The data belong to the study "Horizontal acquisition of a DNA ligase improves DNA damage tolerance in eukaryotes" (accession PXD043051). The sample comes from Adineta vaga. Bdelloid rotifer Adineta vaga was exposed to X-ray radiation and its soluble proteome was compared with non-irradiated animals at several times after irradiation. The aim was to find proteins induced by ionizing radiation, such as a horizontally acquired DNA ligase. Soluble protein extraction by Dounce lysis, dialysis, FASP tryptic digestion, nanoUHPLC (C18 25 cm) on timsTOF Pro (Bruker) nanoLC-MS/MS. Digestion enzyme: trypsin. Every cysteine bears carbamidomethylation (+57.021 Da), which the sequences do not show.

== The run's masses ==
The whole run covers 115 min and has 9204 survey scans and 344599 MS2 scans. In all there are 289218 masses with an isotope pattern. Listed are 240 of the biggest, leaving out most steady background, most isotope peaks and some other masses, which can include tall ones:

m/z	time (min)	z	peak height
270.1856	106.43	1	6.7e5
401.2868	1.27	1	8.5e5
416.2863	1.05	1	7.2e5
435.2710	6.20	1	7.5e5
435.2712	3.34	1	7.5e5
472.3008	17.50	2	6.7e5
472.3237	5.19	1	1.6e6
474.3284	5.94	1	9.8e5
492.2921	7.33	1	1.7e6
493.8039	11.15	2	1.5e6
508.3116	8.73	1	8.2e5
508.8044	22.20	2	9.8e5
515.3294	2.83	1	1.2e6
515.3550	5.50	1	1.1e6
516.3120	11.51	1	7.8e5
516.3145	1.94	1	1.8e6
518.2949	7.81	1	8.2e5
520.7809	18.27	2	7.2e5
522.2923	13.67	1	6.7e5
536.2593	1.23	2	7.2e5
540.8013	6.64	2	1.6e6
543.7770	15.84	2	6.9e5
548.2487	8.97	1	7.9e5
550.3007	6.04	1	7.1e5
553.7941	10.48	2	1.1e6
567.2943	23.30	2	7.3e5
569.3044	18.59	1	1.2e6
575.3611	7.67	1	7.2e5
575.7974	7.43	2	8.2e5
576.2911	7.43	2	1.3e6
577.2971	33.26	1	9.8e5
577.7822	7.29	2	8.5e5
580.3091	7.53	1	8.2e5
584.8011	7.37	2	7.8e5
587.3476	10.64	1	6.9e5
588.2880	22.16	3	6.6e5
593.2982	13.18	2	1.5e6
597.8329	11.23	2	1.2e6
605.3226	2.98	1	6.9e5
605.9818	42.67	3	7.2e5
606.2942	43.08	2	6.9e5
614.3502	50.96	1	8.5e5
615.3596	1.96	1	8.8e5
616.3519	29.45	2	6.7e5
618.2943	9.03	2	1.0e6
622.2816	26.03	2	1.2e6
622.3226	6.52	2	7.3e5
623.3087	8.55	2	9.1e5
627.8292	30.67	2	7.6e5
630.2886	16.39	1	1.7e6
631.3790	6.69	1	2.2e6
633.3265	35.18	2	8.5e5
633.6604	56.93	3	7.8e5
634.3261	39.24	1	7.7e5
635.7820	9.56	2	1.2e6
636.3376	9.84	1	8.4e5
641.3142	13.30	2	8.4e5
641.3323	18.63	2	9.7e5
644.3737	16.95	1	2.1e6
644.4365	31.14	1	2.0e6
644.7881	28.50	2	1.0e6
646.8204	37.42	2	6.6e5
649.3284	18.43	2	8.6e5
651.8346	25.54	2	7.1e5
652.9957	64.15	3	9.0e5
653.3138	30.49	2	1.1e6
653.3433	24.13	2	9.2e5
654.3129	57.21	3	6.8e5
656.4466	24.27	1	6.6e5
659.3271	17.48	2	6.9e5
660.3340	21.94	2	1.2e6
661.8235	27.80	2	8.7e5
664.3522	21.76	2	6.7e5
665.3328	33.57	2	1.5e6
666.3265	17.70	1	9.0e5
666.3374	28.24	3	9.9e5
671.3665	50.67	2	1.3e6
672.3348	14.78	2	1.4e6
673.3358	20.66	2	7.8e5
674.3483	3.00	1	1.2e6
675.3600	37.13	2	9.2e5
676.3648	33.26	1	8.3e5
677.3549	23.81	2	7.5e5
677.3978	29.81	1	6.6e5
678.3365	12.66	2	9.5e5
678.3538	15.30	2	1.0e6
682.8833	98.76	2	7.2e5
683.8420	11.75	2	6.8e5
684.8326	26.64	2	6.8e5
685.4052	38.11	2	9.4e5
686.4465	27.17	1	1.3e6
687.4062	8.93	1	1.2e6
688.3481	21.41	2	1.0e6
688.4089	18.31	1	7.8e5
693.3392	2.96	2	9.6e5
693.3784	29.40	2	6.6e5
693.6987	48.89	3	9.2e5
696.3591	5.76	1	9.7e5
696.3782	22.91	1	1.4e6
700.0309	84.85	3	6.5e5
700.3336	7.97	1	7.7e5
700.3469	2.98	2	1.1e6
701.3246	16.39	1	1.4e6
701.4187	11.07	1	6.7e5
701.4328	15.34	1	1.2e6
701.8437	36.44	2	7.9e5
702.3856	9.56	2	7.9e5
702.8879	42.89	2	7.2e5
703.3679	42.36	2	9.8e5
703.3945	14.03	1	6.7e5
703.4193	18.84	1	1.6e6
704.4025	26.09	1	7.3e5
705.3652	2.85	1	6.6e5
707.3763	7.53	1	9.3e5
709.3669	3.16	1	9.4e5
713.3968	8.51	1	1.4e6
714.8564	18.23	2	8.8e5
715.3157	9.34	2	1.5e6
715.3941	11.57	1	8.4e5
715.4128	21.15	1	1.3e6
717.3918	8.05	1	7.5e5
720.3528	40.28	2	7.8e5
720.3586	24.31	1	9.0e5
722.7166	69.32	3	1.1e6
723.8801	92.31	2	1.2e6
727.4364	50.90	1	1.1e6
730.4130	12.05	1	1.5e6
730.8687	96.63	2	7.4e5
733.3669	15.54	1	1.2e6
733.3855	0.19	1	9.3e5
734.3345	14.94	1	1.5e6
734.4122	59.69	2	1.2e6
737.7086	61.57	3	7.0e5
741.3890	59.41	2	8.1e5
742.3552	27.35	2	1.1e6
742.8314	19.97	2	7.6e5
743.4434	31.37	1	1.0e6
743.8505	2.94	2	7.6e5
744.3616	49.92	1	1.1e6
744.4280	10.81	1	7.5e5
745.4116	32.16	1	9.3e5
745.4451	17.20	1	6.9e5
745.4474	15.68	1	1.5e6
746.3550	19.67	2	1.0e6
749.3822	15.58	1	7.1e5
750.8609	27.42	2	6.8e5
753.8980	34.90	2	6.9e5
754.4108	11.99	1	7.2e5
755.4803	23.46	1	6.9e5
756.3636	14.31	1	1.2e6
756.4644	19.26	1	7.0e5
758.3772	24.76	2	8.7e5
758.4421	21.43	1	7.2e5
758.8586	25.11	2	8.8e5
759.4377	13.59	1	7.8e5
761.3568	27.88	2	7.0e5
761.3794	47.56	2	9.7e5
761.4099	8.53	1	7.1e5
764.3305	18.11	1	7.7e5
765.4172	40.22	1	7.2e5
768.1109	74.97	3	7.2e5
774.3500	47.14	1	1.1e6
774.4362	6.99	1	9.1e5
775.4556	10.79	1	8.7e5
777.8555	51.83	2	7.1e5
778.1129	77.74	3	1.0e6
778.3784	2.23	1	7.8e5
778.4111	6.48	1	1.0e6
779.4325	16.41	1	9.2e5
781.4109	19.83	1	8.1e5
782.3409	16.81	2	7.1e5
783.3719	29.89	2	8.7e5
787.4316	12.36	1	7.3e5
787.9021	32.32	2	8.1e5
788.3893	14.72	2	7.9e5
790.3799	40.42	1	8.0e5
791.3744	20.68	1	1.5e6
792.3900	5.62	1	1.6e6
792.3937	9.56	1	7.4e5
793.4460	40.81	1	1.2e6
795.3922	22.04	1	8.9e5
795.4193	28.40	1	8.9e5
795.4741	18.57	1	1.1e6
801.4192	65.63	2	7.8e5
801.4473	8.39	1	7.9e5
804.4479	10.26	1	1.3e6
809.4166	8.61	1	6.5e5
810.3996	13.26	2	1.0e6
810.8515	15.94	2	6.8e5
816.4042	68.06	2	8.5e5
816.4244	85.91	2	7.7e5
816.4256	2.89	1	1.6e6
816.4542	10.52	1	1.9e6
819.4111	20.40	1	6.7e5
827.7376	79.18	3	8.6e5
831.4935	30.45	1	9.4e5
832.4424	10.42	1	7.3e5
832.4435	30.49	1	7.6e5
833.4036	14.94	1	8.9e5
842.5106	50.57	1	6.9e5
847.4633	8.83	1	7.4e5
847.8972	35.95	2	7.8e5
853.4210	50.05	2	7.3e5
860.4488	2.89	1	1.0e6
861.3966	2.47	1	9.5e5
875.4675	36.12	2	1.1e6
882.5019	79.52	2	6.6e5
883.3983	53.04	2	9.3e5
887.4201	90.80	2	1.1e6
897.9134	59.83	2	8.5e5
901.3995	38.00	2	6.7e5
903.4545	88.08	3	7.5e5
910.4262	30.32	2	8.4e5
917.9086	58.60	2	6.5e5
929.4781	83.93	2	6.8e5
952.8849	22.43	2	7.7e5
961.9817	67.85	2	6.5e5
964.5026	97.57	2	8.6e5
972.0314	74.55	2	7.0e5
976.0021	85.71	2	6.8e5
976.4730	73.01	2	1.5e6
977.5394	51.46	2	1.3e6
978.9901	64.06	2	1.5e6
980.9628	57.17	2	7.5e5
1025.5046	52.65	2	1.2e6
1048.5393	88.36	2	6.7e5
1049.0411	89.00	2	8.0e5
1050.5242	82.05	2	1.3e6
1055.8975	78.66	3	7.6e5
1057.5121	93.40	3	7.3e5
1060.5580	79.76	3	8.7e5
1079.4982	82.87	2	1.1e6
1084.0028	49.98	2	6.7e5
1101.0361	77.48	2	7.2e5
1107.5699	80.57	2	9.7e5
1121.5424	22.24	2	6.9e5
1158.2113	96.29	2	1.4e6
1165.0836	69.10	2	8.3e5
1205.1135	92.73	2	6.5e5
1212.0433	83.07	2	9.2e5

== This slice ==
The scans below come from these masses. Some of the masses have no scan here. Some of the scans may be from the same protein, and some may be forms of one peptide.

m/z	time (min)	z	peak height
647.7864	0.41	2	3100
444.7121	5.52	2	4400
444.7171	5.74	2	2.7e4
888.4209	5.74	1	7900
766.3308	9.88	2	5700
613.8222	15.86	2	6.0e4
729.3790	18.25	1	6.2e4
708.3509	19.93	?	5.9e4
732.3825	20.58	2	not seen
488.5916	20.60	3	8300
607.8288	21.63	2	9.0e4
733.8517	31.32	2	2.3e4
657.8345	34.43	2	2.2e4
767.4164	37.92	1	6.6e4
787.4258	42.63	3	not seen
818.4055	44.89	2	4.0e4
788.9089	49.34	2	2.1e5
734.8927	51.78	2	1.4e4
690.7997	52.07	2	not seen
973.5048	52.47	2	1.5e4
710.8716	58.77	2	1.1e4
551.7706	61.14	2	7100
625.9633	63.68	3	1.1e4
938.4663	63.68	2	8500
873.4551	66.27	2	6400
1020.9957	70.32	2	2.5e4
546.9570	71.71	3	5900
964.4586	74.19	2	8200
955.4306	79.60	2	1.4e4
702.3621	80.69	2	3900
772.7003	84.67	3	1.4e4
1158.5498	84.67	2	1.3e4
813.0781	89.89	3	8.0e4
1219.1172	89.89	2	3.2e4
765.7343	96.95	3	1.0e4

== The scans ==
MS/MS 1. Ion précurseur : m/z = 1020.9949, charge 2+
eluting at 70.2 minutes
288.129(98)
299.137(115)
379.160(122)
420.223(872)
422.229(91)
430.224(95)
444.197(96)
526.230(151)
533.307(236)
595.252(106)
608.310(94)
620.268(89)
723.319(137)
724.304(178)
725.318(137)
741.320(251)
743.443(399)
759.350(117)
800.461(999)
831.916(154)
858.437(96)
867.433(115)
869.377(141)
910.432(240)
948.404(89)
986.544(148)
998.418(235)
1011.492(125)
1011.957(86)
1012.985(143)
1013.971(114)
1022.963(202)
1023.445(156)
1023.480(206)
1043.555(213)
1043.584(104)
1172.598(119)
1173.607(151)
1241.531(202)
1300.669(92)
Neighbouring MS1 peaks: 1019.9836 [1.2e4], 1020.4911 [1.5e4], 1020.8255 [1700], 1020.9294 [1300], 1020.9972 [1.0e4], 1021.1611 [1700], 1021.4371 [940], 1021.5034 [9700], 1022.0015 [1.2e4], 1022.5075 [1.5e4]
Peak annotations:
ion	m/z
y4	420.223
y5	533.307
y7	743.443
y8	800.461
y9	986.544
y10	1043.555
y11	1172.598
y12	1300.669
y15 2+	831.916
y16 2+	867.433
b4	379.160
b5	526.230
b7	741.320
b8	869.377
b9	998.418
b11	1241.531
y16-H2O 2+	858.437
b6-H2O	595.252
b7-H2O	723.319
b7-NH3	724.304
y11 iso1	1173.607
Possible identities:
* SGYAFSQQEGWGPLITSGR, 0.99
From: Phospholipid-transporting ATPase (XAT740_LOCUS12184, A0A814FFF8, Adineta ricciae)

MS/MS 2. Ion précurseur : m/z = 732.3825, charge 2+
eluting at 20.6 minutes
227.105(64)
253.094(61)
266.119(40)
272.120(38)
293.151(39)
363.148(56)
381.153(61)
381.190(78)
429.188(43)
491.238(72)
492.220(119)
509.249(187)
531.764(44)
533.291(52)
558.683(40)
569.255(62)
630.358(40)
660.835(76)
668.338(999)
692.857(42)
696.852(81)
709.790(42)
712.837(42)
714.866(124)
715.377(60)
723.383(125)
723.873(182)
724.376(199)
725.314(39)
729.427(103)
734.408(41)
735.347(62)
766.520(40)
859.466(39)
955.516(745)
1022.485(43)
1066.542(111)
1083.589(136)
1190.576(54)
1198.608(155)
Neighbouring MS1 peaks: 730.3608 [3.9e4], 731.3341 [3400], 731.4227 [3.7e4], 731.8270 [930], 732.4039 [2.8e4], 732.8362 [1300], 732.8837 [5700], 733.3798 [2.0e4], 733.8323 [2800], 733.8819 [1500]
Peak annotations:
ion	m/z
y5	630.358
y6	729.427
y8	955.516
y9	1083.589
y10	1198.608
y11 2+	668.338
b3	381.190
b4	509.249
b6	735.347
b10	1190.576
y9-H2O 2+	533.291
b4-H2O	491.238
b4-NH3	492.220
p-H2O 2+	723.383
p-NH3 2+	723.873
PE internal	227.105
HD internal	253.094
HDQ internal	381.153
PEVQD internal	569.255
p-NH3 2+ iso1	724.376
Possible identities:
* KHDQPEVQDIVR, 0.99
From: UBA domain-containing protein (EDS130_LOCUS12882, A0A814E1H5, Adineta ricciae)

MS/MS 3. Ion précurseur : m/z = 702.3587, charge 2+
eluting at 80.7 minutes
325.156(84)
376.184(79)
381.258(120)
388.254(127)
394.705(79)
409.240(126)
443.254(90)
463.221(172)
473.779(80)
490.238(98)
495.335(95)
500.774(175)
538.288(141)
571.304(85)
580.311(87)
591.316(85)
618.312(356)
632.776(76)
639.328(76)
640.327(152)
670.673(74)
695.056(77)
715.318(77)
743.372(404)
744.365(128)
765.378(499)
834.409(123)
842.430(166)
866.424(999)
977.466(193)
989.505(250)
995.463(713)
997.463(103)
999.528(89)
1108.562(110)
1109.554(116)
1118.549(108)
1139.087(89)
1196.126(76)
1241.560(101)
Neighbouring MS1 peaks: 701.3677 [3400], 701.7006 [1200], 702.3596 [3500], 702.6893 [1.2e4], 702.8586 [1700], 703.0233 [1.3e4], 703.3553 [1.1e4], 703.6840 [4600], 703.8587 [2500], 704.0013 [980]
Peak annotations:
ion	m/z
y3	388.254
y5	618.312
y6	765.378
y7	866.424
y8	995.463
y9	1108.562
b4	409.240
b5	538.288
b6	639.328
y8-H2O	977.466
Possible identities:
* [Gln->pyro-Glu]-QIALETFDDIQK, 0.99
From: N-acylglucosamine 2-epimerase (JYZ213_LOCUS33053, A0A819CRU7, Adineta steineri)

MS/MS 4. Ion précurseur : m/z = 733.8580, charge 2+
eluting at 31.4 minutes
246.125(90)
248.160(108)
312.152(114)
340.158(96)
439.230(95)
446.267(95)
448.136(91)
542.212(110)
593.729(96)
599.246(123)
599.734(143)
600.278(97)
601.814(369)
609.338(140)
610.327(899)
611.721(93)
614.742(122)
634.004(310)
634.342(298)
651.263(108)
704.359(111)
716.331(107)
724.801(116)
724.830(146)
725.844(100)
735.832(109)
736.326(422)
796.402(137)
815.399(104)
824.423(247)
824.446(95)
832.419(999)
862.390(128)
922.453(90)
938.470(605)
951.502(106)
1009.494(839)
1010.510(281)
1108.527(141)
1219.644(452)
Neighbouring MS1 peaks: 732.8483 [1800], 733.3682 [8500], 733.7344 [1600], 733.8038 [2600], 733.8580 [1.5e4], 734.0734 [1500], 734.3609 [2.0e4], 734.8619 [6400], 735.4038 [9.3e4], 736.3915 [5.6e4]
Peak annotations:
ion	m/z
y4	446.267
y5	609.338
y7	824.423
y8	938.470
y9	1009.494
y11	1219.644
y11 2+	610.327
y11-NH3 2+	601.814
Possible identities:
* SCPLANSQYATVR, 0.99
From: Ribosomal eL28/Mak16 domain-containing protein (EDS130_LOCUS28886, A0A815BBK5, Adineta ricciae)

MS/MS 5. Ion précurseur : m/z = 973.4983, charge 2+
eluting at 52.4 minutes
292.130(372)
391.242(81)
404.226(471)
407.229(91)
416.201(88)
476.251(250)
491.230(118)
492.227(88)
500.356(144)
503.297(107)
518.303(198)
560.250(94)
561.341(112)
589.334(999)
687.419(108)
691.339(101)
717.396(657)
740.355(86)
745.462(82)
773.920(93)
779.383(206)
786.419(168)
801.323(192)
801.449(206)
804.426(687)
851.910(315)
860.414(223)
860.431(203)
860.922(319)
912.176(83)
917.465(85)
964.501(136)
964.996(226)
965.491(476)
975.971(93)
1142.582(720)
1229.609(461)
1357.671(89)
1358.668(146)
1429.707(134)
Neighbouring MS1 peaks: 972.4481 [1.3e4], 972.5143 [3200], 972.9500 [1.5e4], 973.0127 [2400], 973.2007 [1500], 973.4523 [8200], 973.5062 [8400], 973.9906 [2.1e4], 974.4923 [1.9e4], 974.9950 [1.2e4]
Peak annotations:
ion	m/z
y4	404.226
y5	503.297
y7	687.419
y8	801.449
y11	1142.582
y12	1229.609
y13	1357.671
y16 2+	860.414
b4	518.303
b5	589.334
b6	717.396
b7	804.426
y16-NH3 2+	851.910
b7-H2O	786.419
a5	561.341
p-H2O 2+	964.501
p-NH3 2+	964.996
YQ internal	292.130
IYQA internal	476.251
y16 2+ iso1	860.922
p-NH3 2+ iso1	965.491
y13 iso1	1358.668
Possible identities:
* IIYQAQSPDENALVSAAR, 0.99
From: Phospholipid-transporting ATPase (XAT740_LOCUS12184, A0A814FFF8, Adineta ricciae)

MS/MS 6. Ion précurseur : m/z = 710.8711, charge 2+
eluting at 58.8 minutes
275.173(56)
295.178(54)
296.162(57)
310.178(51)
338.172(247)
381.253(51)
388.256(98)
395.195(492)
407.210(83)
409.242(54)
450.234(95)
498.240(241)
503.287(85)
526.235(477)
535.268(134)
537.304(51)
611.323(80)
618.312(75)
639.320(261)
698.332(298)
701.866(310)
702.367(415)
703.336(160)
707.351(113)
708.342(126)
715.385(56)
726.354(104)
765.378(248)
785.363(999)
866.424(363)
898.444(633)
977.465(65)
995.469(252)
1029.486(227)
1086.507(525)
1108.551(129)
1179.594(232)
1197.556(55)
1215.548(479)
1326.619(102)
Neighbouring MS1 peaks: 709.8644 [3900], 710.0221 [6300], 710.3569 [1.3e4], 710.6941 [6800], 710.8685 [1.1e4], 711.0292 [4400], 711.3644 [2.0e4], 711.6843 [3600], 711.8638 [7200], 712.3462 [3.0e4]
Relative to scan 3, this peptide measures about 17.02 Da heavier. Recurring here: that scan's y3, y5, y6, y7, y8 and y9.
Peak annotations:
ion	m/z
y2	275.173
y3	388.256
y4	503.287
y5	618.312
y6	765.378
y7	866.424
y8	995.469
y8 2+	498.240
y9	1108.551
y10	1179.594
y8-H2O	977.465
b3-H2O	295.178
b3-NH3	296.162
b4-NH3	409.242
b5-H2O	537.304
p-H2O 2+	701.866
p-NH3 2+	702.367
Possible identities:
* QIALETFDDIQK, 0.99
From: N-acylglucosamine 2-epimerase (JYZ213_LOCUS33053, A0A819CRU7, Adineta steineri)

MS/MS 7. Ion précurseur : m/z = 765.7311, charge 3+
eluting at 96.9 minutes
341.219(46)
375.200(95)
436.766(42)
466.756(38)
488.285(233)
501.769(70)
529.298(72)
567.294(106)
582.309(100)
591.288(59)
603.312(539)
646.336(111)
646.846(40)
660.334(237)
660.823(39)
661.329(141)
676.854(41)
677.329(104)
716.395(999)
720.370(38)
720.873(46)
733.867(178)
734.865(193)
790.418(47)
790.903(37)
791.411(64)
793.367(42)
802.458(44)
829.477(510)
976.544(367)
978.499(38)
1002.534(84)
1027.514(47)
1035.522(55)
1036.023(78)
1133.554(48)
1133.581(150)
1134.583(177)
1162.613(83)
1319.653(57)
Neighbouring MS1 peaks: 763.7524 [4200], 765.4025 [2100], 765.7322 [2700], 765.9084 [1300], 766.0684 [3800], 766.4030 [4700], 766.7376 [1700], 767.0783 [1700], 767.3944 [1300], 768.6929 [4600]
Peak annotations:
ion	m/z
y3	375.200
y4	488.285
y5	603.312
y6	716.395
y7	829.477
y8	976.544
y9	1162.613
b3	341.219
b8	802.458
b10	1002.534
b10 2+	501.769
b11	1133.581
b11 2+	567.294
b12	1319.653
b12 2+	660.334
b13 2+	733.867
b14 2+	790.418
PGHGIE internal	591.288
b11 iso1	1134.583
Possible identities:
* LLNPGHGIEAMWFLLDIAER, 0.90
From: N-acylglucosamine 2-epimerase (JYZ213_LOCUS33053, A0A819CRU7, Adineta steineri)

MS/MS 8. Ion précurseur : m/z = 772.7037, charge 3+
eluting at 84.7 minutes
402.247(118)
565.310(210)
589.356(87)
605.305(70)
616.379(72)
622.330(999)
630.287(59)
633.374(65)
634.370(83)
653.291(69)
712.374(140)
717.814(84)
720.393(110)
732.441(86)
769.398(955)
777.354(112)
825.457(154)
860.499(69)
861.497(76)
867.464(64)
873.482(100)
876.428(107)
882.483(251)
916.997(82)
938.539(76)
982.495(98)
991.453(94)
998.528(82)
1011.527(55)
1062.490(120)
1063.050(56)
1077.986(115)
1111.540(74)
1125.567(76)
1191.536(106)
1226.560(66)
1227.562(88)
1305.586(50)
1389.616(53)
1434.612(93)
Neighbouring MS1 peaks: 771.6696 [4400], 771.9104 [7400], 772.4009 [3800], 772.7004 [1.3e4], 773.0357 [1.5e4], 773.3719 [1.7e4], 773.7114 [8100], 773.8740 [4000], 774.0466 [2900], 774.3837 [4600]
Peak annotations:
ion	m/z
y3	402.247
y4	565.310
y5	622.330
y6	769.398
y7	882.483
y8	1011.527
y10	1125.567
b5	630.287
b6	777.354
b7	876.428
b8	991.453
b9	1062.490
b10	1191.536
b12	1305.586
b12 2+	653.291
b13	1434.612
b13 2+	717.814
y5-NH3	605.305
Possible identities:
* YTIDHFVDAEGGELFGYLNR, 0.99
From: a variant or close relative of N-acylglucosamine 2-epimerase (JYZ213_LOCUS33053, A0A819CRU7, Adineta steineri)

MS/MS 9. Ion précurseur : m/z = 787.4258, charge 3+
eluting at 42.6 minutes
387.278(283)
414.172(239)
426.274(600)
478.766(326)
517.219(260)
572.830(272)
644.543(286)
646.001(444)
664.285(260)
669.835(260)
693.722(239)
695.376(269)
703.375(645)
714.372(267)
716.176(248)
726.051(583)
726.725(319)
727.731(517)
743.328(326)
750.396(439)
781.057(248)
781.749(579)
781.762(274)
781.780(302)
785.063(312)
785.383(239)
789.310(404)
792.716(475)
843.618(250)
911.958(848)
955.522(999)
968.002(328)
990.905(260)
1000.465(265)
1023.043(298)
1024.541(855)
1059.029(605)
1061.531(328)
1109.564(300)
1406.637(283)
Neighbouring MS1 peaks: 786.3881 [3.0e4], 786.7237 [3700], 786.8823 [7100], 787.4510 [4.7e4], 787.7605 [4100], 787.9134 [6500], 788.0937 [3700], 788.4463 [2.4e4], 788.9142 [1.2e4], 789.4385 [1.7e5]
Peak annotations:
ion	m/z
y3	387.278
y8	955.522
y16 2+	968.002
y17 2+	1024.541
y18 3+	726.051
b4	426.274
b12 2+	703.375
b10-H2O 2+	572.830
p-NH3 3+	781.749
Possible identities:
* LAQLIDDKKHDQPEVQDIVR, 0.60
From: UBA domain-containing protein (EDS130_LOCUS12882, A0A814E1H5, Adineta ricciae), if the peptide is right

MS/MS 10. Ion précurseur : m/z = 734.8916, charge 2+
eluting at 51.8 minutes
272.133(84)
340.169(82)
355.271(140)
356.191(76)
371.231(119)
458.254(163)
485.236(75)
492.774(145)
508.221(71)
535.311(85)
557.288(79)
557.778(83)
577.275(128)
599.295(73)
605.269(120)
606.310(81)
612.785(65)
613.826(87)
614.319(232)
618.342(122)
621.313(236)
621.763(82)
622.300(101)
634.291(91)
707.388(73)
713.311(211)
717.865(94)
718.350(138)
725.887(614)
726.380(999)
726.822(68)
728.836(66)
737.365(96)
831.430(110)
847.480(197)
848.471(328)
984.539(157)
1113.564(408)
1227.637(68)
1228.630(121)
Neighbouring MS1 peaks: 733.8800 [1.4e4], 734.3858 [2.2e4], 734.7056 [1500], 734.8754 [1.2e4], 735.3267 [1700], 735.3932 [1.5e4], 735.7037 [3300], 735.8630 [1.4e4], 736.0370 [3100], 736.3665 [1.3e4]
Peak annotations:
ion	m/z
y3	458.254
y4	621.313
y6	847.480
y7	984.539
y7 2+	492.774
y8	1113.564
y8 2+	557.288
y9	1227.637
y9 2+	614.319
b3	356.191
b4	485.236
b5	622.300
b7	848.471
b9 2+	599.295
b5-NH3	605.269
b6-NH3	718.350
b7-NH3	831.430
p-H2O 2+	725.887
p-NH3 2+	726.380
Possible identities:
* QINEHLIYWPR, 0.99
From: Ribosomal eL28/Mak16 domain-containing protein (EDS130_LOCUS28886, A0A815BBK5, Adineta ricciae)

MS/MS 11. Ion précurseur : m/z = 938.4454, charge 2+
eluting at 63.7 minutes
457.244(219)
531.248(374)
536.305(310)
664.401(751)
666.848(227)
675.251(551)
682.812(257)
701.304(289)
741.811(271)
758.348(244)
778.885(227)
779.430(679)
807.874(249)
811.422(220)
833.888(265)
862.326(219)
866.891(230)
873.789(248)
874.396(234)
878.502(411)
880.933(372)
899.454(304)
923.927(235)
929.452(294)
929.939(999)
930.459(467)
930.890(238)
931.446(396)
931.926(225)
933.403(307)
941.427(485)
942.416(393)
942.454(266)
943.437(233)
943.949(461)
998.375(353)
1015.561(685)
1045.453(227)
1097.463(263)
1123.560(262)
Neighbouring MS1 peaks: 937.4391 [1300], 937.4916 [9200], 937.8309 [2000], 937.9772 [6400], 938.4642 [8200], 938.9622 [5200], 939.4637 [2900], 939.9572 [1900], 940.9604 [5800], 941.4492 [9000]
Peak annotations: -
Possible identities: unidentified

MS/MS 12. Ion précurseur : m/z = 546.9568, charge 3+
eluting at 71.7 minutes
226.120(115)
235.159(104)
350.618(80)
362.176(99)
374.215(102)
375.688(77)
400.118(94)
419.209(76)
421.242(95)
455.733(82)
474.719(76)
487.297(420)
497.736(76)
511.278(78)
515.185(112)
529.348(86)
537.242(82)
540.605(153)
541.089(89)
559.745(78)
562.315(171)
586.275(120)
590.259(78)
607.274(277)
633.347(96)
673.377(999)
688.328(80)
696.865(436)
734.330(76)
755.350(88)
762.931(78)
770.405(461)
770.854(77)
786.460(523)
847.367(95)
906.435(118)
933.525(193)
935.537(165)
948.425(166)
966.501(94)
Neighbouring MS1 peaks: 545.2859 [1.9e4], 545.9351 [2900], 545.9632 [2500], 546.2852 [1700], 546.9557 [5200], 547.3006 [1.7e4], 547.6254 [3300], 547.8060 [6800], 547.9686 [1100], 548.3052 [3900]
Peak annotations:
ion	m/z
y3	374.215
y4	487.297
y5	673.377
y6	786.460
y7	933.525
y11 2+	696.865
y12 2+	770.405
b3	362.176
b8	966.501
b6-H2O	688.328
Possible identities:
* VFDTDKFIWLQAR, 0.99
From: N-acylglucosamine 2-epimerase (JYZ213_LOCUS33053, A0A819CRU7, Adineta steineri)

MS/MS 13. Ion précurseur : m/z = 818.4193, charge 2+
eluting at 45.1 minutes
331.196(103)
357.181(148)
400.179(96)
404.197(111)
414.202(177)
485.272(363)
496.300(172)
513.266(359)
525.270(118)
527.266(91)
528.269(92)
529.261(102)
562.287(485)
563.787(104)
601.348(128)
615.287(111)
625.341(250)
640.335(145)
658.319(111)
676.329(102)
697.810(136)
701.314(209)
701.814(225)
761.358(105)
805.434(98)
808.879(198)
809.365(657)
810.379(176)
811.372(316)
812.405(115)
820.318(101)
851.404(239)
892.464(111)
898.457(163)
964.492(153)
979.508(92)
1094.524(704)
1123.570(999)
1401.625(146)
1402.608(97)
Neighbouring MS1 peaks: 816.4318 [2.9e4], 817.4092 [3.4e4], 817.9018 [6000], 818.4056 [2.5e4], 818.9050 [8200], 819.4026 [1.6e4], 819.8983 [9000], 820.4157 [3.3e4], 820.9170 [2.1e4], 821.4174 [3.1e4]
Peak annotations:
ion	m/z
y4	496.300
y5	625.341
y7	898.457
y9	1123.570
y9 2+	562.287
y11 2+	640.335
b3	357.181
b4	414.202
b5	513.266
a5	485.272
Possible identities:
* LQDGVPQCIEHLAR, 0.90
From: Phospholipid-transporting ATPase (XAT740_LOCUS12184, A0A814FFF8, Adineta ricciae)

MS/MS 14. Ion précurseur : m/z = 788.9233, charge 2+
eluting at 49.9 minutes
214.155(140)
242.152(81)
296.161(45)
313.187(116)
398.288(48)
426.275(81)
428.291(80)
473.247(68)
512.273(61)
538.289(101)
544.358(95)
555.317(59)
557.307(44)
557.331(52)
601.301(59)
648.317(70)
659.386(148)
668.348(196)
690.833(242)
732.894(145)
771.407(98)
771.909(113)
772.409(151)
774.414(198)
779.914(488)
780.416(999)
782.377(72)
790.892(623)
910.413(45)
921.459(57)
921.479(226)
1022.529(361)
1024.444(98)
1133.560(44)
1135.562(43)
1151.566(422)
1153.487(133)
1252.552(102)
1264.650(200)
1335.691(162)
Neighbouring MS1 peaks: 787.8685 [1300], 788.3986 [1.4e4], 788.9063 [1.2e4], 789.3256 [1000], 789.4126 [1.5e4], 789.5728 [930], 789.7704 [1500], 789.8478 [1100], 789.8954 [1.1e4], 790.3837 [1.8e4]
Against scan 6, the neutral mass is about 156.10 Da heavier. Moved by the same mass: scan 6's y3 to 544.358 (y4 here), y4 to 659.386 (y5 here), y5 to 774.414 (y6 here), y6 to 921.479 (y7 here), y7 to 1022.529 (y8 here).
Peak annotations:
ion	m/z
y4	544.358
y5	659.386
y6	774.414
y7	921.479
y8	1022.529
y9	1151.566
y10	1264.650
y11	1335.691
y11 2+	668.348
b2	242.152
b3	313.187
b4	426.275
b5	555.317
y9-H2O	1133.560
b3-NH3	296.161
b5-NH3	538.289
a2	214.155
p-H2O 2+	779.914
p-NH3 2+	780.416
Possible identities:
* QIALETFDDIQKR, 0.99
From: N-acylglucosamine 2-epimerase (JYZ213_LOCUS33053, A0A819CRU7, Adineta steineri)

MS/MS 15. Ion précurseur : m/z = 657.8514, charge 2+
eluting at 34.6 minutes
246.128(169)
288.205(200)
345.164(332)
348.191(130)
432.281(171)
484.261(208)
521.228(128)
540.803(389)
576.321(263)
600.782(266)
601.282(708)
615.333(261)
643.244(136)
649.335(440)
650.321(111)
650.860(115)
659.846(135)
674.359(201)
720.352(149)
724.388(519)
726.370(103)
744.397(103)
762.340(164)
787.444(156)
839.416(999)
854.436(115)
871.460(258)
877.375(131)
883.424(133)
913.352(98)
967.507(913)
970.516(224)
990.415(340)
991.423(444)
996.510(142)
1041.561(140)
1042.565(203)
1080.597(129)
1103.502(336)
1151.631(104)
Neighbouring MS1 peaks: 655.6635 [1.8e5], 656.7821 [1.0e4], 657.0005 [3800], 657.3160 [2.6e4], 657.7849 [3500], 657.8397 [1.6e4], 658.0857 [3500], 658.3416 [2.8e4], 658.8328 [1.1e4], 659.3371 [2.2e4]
Peak annotations: -
Possible identities: not identified

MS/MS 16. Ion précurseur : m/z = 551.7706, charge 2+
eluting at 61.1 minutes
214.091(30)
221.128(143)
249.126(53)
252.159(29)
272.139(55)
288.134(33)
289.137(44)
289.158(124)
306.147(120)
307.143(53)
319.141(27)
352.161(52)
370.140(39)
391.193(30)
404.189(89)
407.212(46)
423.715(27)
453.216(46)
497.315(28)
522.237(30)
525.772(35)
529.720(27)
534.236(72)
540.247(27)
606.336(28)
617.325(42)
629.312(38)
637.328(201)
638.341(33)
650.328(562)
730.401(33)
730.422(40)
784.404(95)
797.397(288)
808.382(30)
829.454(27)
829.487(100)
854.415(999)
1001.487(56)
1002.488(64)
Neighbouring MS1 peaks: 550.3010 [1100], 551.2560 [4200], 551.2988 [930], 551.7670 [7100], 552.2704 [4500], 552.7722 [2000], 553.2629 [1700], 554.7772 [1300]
Peak annotations:
ion	m/z
y2	289.158
y3	404.189
y5	650.328
y6	797.397
y7	854.415
y8	1001.487
b2	249.126
b3	306.147
b4	453.216
y2-NH3	272.139
y4-NH3	534.236
b3-H2O	288.134
a2	221.128
y8 iso1	1002.488
Possible identities:
* TFGFVFDNR, 0.99
From: Phospholipid-transporting ATPase (XAT740_LOCUS12184, A0A814FFF8, Adineta ricciae)

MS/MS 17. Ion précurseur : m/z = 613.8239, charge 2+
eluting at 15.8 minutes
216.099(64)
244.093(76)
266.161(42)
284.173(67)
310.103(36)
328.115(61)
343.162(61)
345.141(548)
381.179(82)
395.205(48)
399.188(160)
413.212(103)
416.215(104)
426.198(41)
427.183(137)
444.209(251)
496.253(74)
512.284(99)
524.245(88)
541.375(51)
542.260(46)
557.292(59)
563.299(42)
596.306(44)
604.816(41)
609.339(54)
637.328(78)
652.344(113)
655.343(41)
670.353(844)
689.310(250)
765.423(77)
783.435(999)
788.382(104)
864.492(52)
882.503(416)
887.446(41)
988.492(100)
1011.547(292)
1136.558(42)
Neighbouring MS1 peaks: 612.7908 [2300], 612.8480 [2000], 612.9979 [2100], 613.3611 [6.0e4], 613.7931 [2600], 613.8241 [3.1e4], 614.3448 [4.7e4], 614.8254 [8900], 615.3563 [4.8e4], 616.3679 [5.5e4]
Peak annotations:
ion	m/z
y2	284.173
y3	444.209
y4	557.292
y8	1011.547
y9 2+	563.299
b2	216.099
b6	670.353
b7	783.435
y2-H2O	266.161
y3-NH3	427.183
b6-H2O	652.344
b7-H2O	765.423
p-H2O 2+	604.816
Possible identities:
* TNNVLQICHK, 0.50
From: TIR domain-containing protein (KXQ929_LOCUS14131, A0A818YCL3, Adineta steineri), if the peptide is right

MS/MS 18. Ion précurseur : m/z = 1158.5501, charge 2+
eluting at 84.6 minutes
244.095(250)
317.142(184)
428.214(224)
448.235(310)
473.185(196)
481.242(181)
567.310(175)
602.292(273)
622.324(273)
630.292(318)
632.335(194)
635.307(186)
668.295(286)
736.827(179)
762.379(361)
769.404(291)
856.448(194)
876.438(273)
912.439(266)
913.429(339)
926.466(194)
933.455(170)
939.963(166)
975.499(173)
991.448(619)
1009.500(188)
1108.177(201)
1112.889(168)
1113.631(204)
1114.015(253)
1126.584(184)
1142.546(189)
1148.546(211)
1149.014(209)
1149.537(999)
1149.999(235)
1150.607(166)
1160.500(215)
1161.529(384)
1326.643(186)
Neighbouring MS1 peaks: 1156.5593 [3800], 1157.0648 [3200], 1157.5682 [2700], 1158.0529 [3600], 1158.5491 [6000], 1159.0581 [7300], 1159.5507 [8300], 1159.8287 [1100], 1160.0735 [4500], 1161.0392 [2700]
Same neutral mass as scan 8, at another charge and at about the same time. Recurring here: that scan's b5, b7, b8, y5 and y6.
Peak annotations:
ion	m/z
y5	622.324
y6	769.404
y16 2+	912.439
b5	630.292
b7	876.438
b8	991.448
a5	602.292
p-H2O 2+	1149.537
EGG internal	244.095
LFGY internal	481.242
Possible identities:
* YTIDHFVDAEGGELFGYLNR, 0.90
From: a variant or close relative of N-acylglucosamine 2-epimerase (JYZ213_LOCUS33053, A0A819CRU7, Adineta steineri)

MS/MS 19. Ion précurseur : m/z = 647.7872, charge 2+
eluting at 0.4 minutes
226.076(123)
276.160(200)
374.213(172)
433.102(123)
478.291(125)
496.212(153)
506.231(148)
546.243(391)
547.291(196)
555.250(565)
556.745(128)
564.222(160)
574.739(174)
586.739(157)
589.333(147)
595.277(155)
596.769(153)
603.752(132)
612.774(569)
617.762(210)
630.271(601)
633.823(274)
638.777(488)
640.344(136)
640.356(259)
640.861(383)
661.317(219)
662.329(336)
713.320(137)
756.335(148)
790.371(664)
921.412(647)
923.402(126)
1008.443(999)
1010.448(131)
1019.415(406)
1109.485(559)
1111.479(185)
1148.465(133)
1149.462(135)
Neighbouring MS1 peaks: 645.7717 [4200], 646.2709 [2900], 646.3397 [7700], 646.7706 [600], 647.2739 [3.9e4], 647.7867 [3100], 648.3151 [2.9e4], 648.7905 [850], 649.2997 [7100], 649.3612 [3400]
Peak annotations:
ion	m/z
y2	276.160
y4	547.291
y5	661.317
y6	790.371
y7	921.412
y8	1008.443
y9	1109.485
y9 2+	555.250
b9	1019.415
b10	1148.465
b10 2+	574.739
y8-NH3 2+	496.212
y9-H2O 2+	546.243
y10-NH3 2+	603.752
p-H2O 2+	638.777
b10 iso1	1149.462
Possible identities:
* ANTSMENRDEK, 0.99
From: Phospholipid-transporting ATPase (XAT740_LOCUS12184, A0A814FFF8, Adineta ricciae)

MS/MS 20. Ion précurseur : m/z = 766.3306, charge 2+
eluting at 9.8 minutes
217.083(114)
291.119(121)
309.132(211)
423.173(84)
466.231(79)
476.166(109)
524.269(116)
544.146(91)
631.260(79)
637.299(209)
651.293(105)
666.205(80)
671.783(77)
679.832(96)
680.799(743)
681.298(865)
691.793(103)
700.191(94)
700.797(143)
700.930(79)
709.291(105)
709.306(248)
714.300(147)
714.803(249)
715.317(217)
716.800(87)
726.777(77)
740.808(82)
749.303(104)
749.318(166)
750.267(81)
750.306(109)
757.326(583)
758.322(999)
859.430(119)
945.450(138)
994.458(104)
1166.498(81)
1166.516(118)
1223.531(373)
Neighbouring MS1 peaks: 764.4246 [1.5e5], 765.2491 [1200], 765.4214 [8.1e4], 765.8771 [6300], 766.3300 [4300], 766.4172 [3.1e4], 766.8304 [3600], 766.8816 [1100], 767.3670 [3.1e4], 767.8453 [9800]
Peak annotations:
ion	m/z
y5	637.299
y11	1223.531
y12 2+	680.799
y13 2+	709.306
b3	309.132
b7	651.293
y6-NH3	749.318
y12-H2O 2+	671.783
y13-NH3 2+	700.797
b3-H2O	291.119
p-H2O 2+	757.326
y12 2+ iso1	681.298
Possible identities:
* NGHAGDVDENGYQR, 0.90
From: UBA domain-containing protein (EDS130_LOCUS12882, A0A814E1H5, Adineta ricciae)

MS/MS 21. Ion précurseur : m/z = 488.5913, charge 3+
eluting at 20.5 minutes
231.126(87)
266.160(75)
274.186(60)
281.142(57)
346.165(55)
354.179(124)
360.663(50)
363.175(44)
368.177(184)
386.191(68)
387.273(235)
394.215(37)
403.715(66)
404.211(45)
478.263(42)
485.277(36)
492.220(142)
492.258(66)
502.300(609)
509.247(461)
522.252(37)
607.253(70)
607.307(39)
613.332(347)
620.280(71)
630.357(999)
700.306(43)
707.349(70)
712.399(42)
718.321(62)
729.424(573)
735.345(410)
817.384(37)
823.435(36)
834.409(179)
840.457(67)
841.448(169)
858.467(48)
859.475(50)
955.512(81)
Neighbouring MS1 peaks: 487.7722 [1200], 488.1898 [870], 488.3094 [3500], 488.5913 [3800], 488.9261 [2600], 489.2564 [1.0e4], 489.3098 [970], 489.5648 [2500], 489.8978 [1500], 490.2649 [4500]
The same neutral mass as scan 2, in a different charge state and at about the same time. Recurring here: scan 2's b4, b6, y5, y6 and y8.
Peak annotations:
ion	m/z
y2	274.186
y3	387.273
y4	502.300
y5	630.357
y6	729.424
y7	858.467
y8	955.512
y8 2+	478.263
b2	266.160
b4	509.247
b6	735.345
b6 2+	368.177
b7	834.409
y4-NH3	485.277
y5-NH3	613.332
y6-NH3	712.399
y7-H2O	840.457
y7-NH3	841.448
b3-H2O	363.175
b4-NH3	492.220
b6-NH3	718.321
b7-NH3	817.384
a6	707.349
y7 iso1	859.475
Possible identities:
* KHDQPEVQDIVR, 0.99
From: UBA domain-containing protein (EDS130_LOCUS12882, A0A814E1H5, Adineta ricciae)

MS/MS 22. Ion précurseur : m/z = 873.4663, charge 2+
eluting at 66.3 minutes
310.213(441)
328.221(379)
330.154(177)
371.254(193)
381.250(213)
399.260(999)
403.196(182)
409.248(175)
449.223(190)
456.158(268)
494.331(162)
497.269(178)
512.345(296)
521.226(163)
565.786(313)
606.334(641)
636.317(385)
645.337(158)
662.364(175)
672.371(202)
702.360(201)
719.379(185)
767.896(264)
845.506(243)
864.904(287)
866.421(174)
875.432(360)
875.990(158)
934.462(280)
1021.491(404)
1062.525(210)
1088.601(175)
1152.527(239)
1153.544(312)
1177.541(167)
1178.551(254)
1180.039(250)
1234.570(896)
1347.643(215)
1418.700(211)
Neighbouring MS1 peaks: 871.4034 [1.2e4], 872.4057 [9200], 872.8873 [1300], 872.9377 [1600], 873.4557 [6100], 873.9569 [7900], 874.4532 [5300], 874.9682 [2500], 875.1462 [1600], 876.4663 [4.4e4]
Peak annotations:
ion	m/z
y5	606.334
y8	934.462
y10	1062.525
y11	1177.541
y12	1234.570
y13	1347.643
y14	1418.700
b3	328.221
b4	399.260
b5	512.345
b3-H2O	310.213
b4-H2O	381.250
b5-H2O	494.331
Possible identities:
* ITLAIGDGANDVSMIQK, 0.90
From: Phospholipid-transporting ATPase (XAT740_LOCUS12184, A0A814FFF8, Adineta ricciae)

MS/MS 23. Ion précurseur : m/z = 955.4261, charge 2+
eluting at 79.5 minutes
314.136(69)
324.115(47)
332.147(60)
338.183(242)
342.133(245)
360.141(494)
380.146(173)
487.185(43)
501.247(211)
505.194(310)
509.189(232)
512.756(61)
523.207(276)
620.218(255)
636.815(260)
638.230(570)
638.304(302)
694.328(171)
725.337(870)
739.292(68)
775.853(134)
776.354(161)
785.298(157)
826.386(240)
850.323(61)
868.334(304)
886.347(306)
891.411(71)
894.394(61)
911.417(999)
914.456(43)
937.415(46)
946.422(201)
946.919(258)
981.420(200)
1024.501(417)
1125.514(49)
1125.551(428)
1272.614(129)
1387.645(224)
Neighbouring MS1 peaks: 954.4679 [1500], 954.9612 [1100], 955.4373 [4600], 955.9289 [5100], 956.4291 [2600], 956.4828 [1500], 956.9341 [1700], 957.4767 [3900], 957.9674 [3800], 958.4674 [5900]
Peak annotations:
ion	m/z
y2	338.183
y3	501.247
y4	638.304
y5	725.337
y6	911.417
y7	1024.501
y7 2+	512.756
y8	1125.551
y9	1272.614
y9 2+	636.815
y10	1387.645
y10 2+	694.328
y11 2+	775.853
b3	360.141
b4	523.207
b5	638.230
b6	785.298
b7	886.347
y6-NH3	894.394
b3-H2O	342.133
b4-H2O	505.194
b5-H2O	620.218
b7-H2O	868.334
b8-H2O	981.420
a3	332.147
p-H2O 2+	946.422
p-NH3 2+	946.919
ESY internal	380.146
y11 2+ iso1	776.354
Possible identities:
* [Acetyl]-TESYDFTLWSHYYR, 0.99
From: N-acylglucosamine 2-epimerase (JYZ213_LOCUS33053, A0A819CRU7, Adineta steineri)

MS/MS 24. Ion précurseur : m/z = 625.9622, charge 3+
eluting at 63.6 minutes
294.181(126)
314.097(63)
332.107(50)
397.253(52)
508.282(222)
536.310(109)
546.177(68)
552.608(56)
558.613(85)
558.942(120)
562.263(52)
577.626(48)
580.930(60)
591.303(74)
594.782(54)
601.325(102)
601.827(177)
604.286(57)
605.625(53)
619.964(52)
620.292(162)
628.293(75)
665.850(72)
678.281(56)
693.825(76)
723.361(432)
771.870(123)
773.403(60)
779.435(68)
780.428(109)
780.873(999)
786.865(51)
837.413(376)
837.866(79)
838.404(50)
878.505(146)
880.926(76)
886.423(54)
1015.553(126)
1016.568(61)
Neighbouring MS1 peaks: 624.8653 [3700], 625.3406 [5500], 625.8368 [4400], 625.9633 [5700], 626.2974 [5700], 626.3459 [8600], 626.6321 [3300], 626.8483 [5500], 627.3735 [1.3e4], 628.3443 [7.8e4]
Peak annotations: -
Possible identities: unassigned

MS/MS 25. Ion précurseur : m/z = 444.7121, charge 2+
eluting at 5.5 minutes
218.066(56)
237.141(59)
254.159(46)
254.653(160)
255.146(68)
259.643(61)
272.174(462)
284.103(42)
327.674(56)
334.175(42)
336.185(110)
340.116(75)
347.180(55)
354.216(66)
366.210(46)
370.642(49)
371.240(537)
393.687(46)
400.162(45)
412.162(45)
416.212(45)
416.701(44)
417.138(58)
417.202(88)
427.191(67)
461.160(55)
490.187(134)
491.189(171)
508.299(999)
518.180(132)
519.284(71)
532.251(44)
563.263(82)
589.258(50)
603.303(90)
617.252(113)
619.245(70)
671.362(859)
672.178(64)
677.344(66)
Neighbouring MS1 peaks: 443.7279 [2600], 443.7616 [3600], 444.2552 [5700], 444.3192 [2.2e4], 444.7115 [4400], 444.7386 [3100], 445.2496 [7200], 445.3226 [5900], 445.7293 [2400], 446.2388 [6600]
Peak annotations:
ion	m/z
y2	272.174
y3	371.240
y4	508.299
y4 2+	254.653
y5	671.362
y5 2+	336.185
b4	518.180
b5	617.252
y2-H2O	254.159
y2-NH3	255.146
y3-NH3	354.216
y5-NH3 2+	327.674
a4	490.187
a5	589.258
CYH internal	461.160
Possible identities:
* GCYHVPR, 0.95
From: N-acylglucosamine 2-epimerase (JYZ213_LOCUS33053, A0A819CRU7, Adineta steineri)

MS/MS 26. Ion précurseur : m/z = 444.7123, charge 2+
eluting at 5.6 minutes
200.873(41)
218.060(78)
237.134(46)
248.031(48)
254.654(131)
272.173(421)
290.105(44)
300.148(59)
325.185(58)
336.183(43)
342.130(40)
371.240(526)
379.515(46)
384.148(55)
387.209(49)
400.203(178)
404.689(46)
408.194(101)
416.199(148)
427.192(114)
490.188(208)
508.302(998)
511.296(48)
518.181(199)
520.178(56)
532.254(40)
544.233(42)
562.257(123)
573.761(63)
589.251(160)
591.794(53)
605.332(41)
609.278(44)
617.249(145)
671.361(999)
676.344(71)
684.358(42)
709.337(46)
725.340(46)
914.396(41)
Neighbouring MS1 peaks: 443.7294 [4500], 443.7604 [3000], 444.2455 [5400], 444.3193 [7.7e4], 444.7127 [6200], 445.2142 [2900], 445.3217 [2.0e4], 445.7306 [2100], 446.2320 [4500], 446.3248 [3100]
Same precursor as scan 25 and at about the same time. Recurring here: that scan's b4, b5, y2, y3, y4, y4 2+, y5 and y5 2+.
Peak annotations:
ion	m/z
y2	272.173
y3	371.240
y4	508.302
y4 2+	254.654
y5	671.361
y5 2+	336.183
y6 2+	416.199
b2	218.060
b4	518.181
b5	617.249
a4	490.188
a5	589.251
HV internal	237.134
Possible identities:
* GCYHVPR, 0.99
From: N-acylglucosamine 2-epimerase (JYZ213_LOCUS33053, A0A819CRU7, Adineta steineri)

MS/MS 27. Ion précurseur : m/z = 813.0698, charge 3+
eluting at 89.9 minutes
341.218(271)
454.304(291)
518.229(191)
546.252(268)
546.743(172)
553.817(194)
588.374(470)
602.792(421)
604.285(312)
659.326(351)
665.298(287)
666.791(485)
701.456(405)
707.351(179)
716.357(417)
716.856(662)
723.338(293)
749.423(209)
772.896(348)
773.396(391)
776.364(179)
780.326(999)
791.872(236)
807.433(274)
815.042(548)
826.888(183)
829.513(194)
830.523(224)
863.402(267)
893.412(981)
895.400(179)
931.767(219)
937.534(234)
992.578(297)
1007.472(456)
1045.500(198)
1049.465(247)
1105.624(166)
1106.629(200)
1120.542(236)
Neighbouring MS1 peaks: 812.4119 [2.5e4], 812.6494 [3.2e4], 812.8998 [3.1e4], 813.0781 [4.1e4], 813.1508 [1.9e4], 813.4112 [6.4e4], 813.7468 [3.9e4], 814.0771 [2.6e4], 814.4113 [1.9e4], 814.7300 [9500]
Peak annotations:
ion	m/z
y4	518.229
y5	665.298
y6	780.326
y7	893.412
y9	1120.542
b9 2+	546.252
b10 2+	602.792
b11 2+	659.326
b12 2+	716.357
b13 2+	772.896
b12-H2O 2+	707.351
LLN internal	341.218
LLNI internal	454.304
b12 2+ iso1	716.856
b13 2+ iso1	773.396
Possible identities:
* LPDKEETYDLLNILDFNNDR, 0.90
From: Phospholipid-transporting ATPase (XAT740_LOCUS12184, A0A814FFF8, Adineta ricciae)

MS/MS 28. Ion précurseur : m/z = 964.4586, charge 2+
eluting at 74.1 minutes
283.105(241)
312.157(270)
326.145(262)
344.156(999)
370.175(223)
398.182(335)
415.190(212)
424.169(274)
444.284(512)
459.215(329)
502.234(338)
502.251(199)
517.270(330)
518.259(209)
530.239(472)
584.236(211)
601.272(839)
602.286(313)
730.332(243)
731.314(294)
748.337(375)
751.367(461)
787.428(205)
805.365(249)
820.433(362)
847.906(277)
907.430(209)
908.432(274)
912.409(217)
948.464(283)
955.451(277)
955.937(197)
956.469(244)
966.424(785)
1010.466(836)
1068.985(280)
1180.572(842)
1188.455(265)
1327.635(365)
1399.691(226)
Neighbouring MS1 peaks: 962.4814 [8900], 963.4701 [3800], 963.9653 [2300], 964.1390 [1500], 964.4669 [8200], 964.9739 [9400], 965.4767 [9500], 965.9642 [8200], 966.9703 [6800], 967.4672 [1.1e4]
Peak annotations:
ion	m/z
y5	517.270
y7	751.367
y9	1010.466
y11	1180.572
y12	1327.635
y16 2+	907.430
b3	344.156
b4	530.239
b5	601.272
b6	748.337
b7	805.365
y15-H2O 2+	847.906
b3-H2O	326.145
b5-NH3	584.236
b6-H2O	730.332
b6-NH3	731.314
p-H2O 2+	955.451
p-NH3 2+	955.937
Possible identities:
* NTQWAFGIVCYAGPDTK, 0.99
From: Phospholipid-transporting ATPase (XAT740_LOCUS12184, A0A814FFF8, Adineta ricciae)

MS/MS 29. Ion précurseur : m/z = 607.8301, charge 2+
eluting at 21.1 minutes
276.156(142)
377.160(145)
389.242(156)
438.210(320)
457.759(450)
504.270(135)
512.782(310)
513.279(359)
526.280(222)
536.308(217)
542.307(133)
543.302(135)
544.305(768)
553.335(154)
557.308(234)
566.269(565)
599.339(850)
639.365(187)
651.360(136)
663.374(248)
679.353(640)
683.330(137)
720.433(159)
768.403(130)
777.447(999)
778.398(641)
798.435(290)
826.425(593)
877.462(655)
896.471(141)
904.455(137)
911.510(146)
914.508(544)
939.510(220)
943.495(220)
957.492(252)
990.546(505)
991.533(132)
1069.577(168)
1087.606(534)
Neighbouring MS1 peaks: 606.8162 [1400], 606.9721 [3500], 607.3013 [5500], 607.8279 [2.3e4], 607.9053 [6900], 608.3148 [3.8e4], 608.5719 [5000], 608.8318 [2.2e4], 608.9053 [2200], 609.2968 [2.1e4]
Peak annotations:
ion	m/z
y2	276.156
y3	389.242
y4	536.308
y6	720.433
y7	777.447
y8	914.508
y8 2+	457.759
y10 2+	557.308
b4	438.210
b6	566.269
b7	679.353
b8	826.425
b9	939.510
y9-H2O 2+	512.782
y9-NH3 2+	513.279
a7	651.360
a9	911.510
Possible identities:
* TAQHGALFLEK, 0.50
* TAQHGAIFLEK, 0.50
I/L variants: identical fragment masses.
From: N-acylglucosamine 2-epimerase (JYZ213_LOCUS33053, A0A819CRU7, Adineta steineri)
Apparently also in the isolation window: KPLVDSGTLGTK [z=2] - b5 553.335, y8 778.398, b8 798.435, y9 877.462, y10 990.546, y11 1087.606

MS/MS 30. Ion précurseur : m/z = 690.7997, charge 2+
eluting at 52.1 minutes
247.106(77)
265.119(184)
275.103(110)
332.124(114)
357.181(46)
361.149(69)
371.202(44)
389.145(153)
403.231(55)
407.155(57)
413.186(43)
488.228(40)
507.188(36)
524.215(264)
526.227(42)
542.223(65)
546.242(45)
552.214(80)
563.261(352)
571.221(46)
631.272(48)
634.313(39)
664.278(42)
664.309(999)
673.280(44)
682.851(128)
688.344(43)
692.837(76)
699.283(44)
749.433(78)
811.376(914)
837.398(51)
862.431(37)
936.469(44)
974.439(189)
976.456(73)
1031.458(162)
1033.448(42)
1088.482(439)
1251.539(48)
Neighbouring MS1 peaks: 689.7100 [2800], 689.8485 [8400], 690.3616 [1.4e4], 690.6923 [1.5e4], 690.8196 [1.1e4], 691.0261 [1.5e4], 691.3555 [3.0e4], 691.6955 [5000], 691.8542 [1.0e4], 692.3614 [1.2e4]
Peak annotations:
ion	m/z
y3	403.231
y4	563.261
y5	664.309
y6	811.376
y7	974.439
y8	1031.458
y9	1088.482
y10	1251.539
b4	407.155
b2-H2O	275.103
b3-H2O	332.124
b4-H2O	389.145
b5-H2O	552.214
b6-H2O	699.283
a2	265.119
Possible identities:
* EYGGYFTCLDR, 0.99
From: N-acylglucosamine 2-epimerase (JYZ213_LOCUS33053, A0A819CRU7, Adineta steineri)

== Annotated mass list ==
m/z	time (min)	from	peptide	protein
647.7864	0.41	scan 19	ANTSMENRDEK	Phospholipid-transporting ATPase (A0A814FFF8)
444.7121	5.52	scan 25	GCYHVPR	N-acylglucosamine 2-epimerase (A0A819CRU7)
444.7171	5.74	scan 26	GCYHVPR	N-acylglucosamine 2-epimerase (A0A819CRU7)
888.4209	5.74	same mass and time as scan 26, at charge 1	GCYHVPR	N-acylglucosamine 2-epimerase (A0A819CRU7)
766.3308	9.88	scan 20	NGHAGDVDENGYQR	UBA domain-containing protein (A0A814E1H5)
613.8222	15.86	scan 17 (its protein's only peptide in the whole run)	TNNVLQICHK (uncertain)	TIR domain-containing protein (A0A818YCL3), if the peptide is right (rests on one peptide)
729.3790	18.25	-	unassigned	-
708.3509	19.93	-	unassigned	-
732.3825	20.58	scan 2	KHDQPEVQDIVR	UBA domain-containing protein (A0A814E1H5)
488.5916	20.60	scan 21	KHDQPEVQDIVR	UBA domain-containing protein (A0A814E1H5)
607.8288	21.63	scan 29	TAQHGALFLEK (I or L uncertain)	N-acylglucosamine 2-epimerase (A0A819CRU7)
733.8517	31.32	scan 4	SCPLANSQYATVR	Ribosomal eL28/Mak16 domain-containing protein (A0A815BBK5)
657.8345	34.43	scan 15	unassigned	-
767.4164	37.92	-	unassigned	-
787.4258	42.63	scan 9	LAQLIDDKKHDQPEVQDIVR (uncertain)	UBA domain-containing protein (A0A814E1H5), if the peptide is right
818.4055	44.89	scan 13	LQDGVPQCIEHLAR	Phospholipid-transporting ATPase (A0A814FFF8)
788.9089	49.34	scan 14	QIALETFDDIQKR	N-acylglucosamine 2-epimerase (A0A819CRU7)
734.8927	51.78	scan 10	QINEHLIYWPR	Ribosomal eL28/Mak16 domain-containing protein (A0A815BBK5)
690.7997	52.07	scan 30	EYGGYFTCLDR	N-acylglucosamine 2-epimerase (A0A819CRU7)
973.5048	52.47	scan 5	IIYQAQSPDENALVSAAR	Phospholipid-transporting ATPase (A0A814FFF8)
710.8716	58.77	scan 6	QIALETFDDIQK	N-acylglucosamine 2-epimerase (A0A819CRU7)
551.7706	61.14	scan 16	TFGFVFDNR	Phospholipid-transporting ATPase (A0A814FFF8)
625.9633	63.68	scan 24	unassigned	-
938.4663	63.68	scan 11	unassigned	-
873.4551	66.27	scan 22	ITLAIGDGANDVSMIQK	Phospholipid-transporting ATPase (A0A814FFF8)
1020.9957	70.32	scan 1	SGYAFSQQEGWGPLITSGR	Phospholipid-transporting ATPase (A0A814FFF8)
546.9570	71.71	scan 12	VFDTDKFIWLQAR	N-acylglucosamine 2-epimerase (A0A819CRU7)
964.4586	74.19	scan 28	NTQWAFGIVCYAGPDTK	Phospholipid-transporting ATPase (A0A814FFF8)
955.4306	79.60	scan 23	[Acetyl]-TESYDFTLWSHYYR	N-acylglucosamine 2-epimerase (A0A819CRU7)
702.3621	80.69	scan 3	[Gln->pyro-Glu]-QIALETFDDIQK	N-acylglucosamine 2-epimerase (A0A819CRU7)
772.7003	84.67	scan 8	YTIDHFVDAEGGELFGYLNR	a variant or close relative of N-acylglucosamine 2-epimerase (A0A819CRU7)
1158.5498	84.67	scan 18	YTIDHFVDAEGGELFGYLNR	a variant or close relative of N-acylglucosamine 2-epimerase (A0A819CRU7)
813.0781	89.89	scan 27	LPDKEETYDLLNILDFNNDR	Phospholipid-transporting ATPase (A0A814FFF8)
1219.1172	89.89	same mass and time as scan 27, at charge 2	LPDKEETYDLLNILDFNNDR	Phospholipid-transporting ATPase (A0A814FFF8)
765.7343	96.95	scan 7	LLNPGHGIEAMWFLLDIAER	N-acylglucosamine 2-epimerase (A0A819CRU7)

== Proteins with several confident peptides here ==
- Scans 1, 5, 13, 16, 19, 22, 27 and 28: 8 peptides of Phospholipid-transporting ATPase (XAT740_LOCUS12184, A0A814FFF8, Adineta ricciae). These scans cover residues 241-257, 491-517, 526-545, 621-631, 655-668, 857-873 and 1179-1197 of its 1753 residues.
- Scans 2, 20 and 21: 2 peptides of UBA domain-containing protein (EDS130_LOCUS12882, A0A814E1H5, Adineta ricciae). These scans cover residues 32-43 and 107-120 of its 928 residues. Scan 9 may belong here too.
- Scans 3, 6, 7, 8, 12, 14, 18, 23, 25, 26, 29 and 30: 9 peptides of N-acylglucosamine 2-epimerase (JYZ213_LOCUS33053, A0A819CRU7, Adineta steineri) or of its close relatives.
- Scans 4 and 10: 2 peptides of Ribosomal eL28/Mak16 domain-containing protein (EDS130_LOCUS28886, A0A815BBK5, Adineta ricciae). These scans cover residues 120-132 and 170-180 of its 403 residues.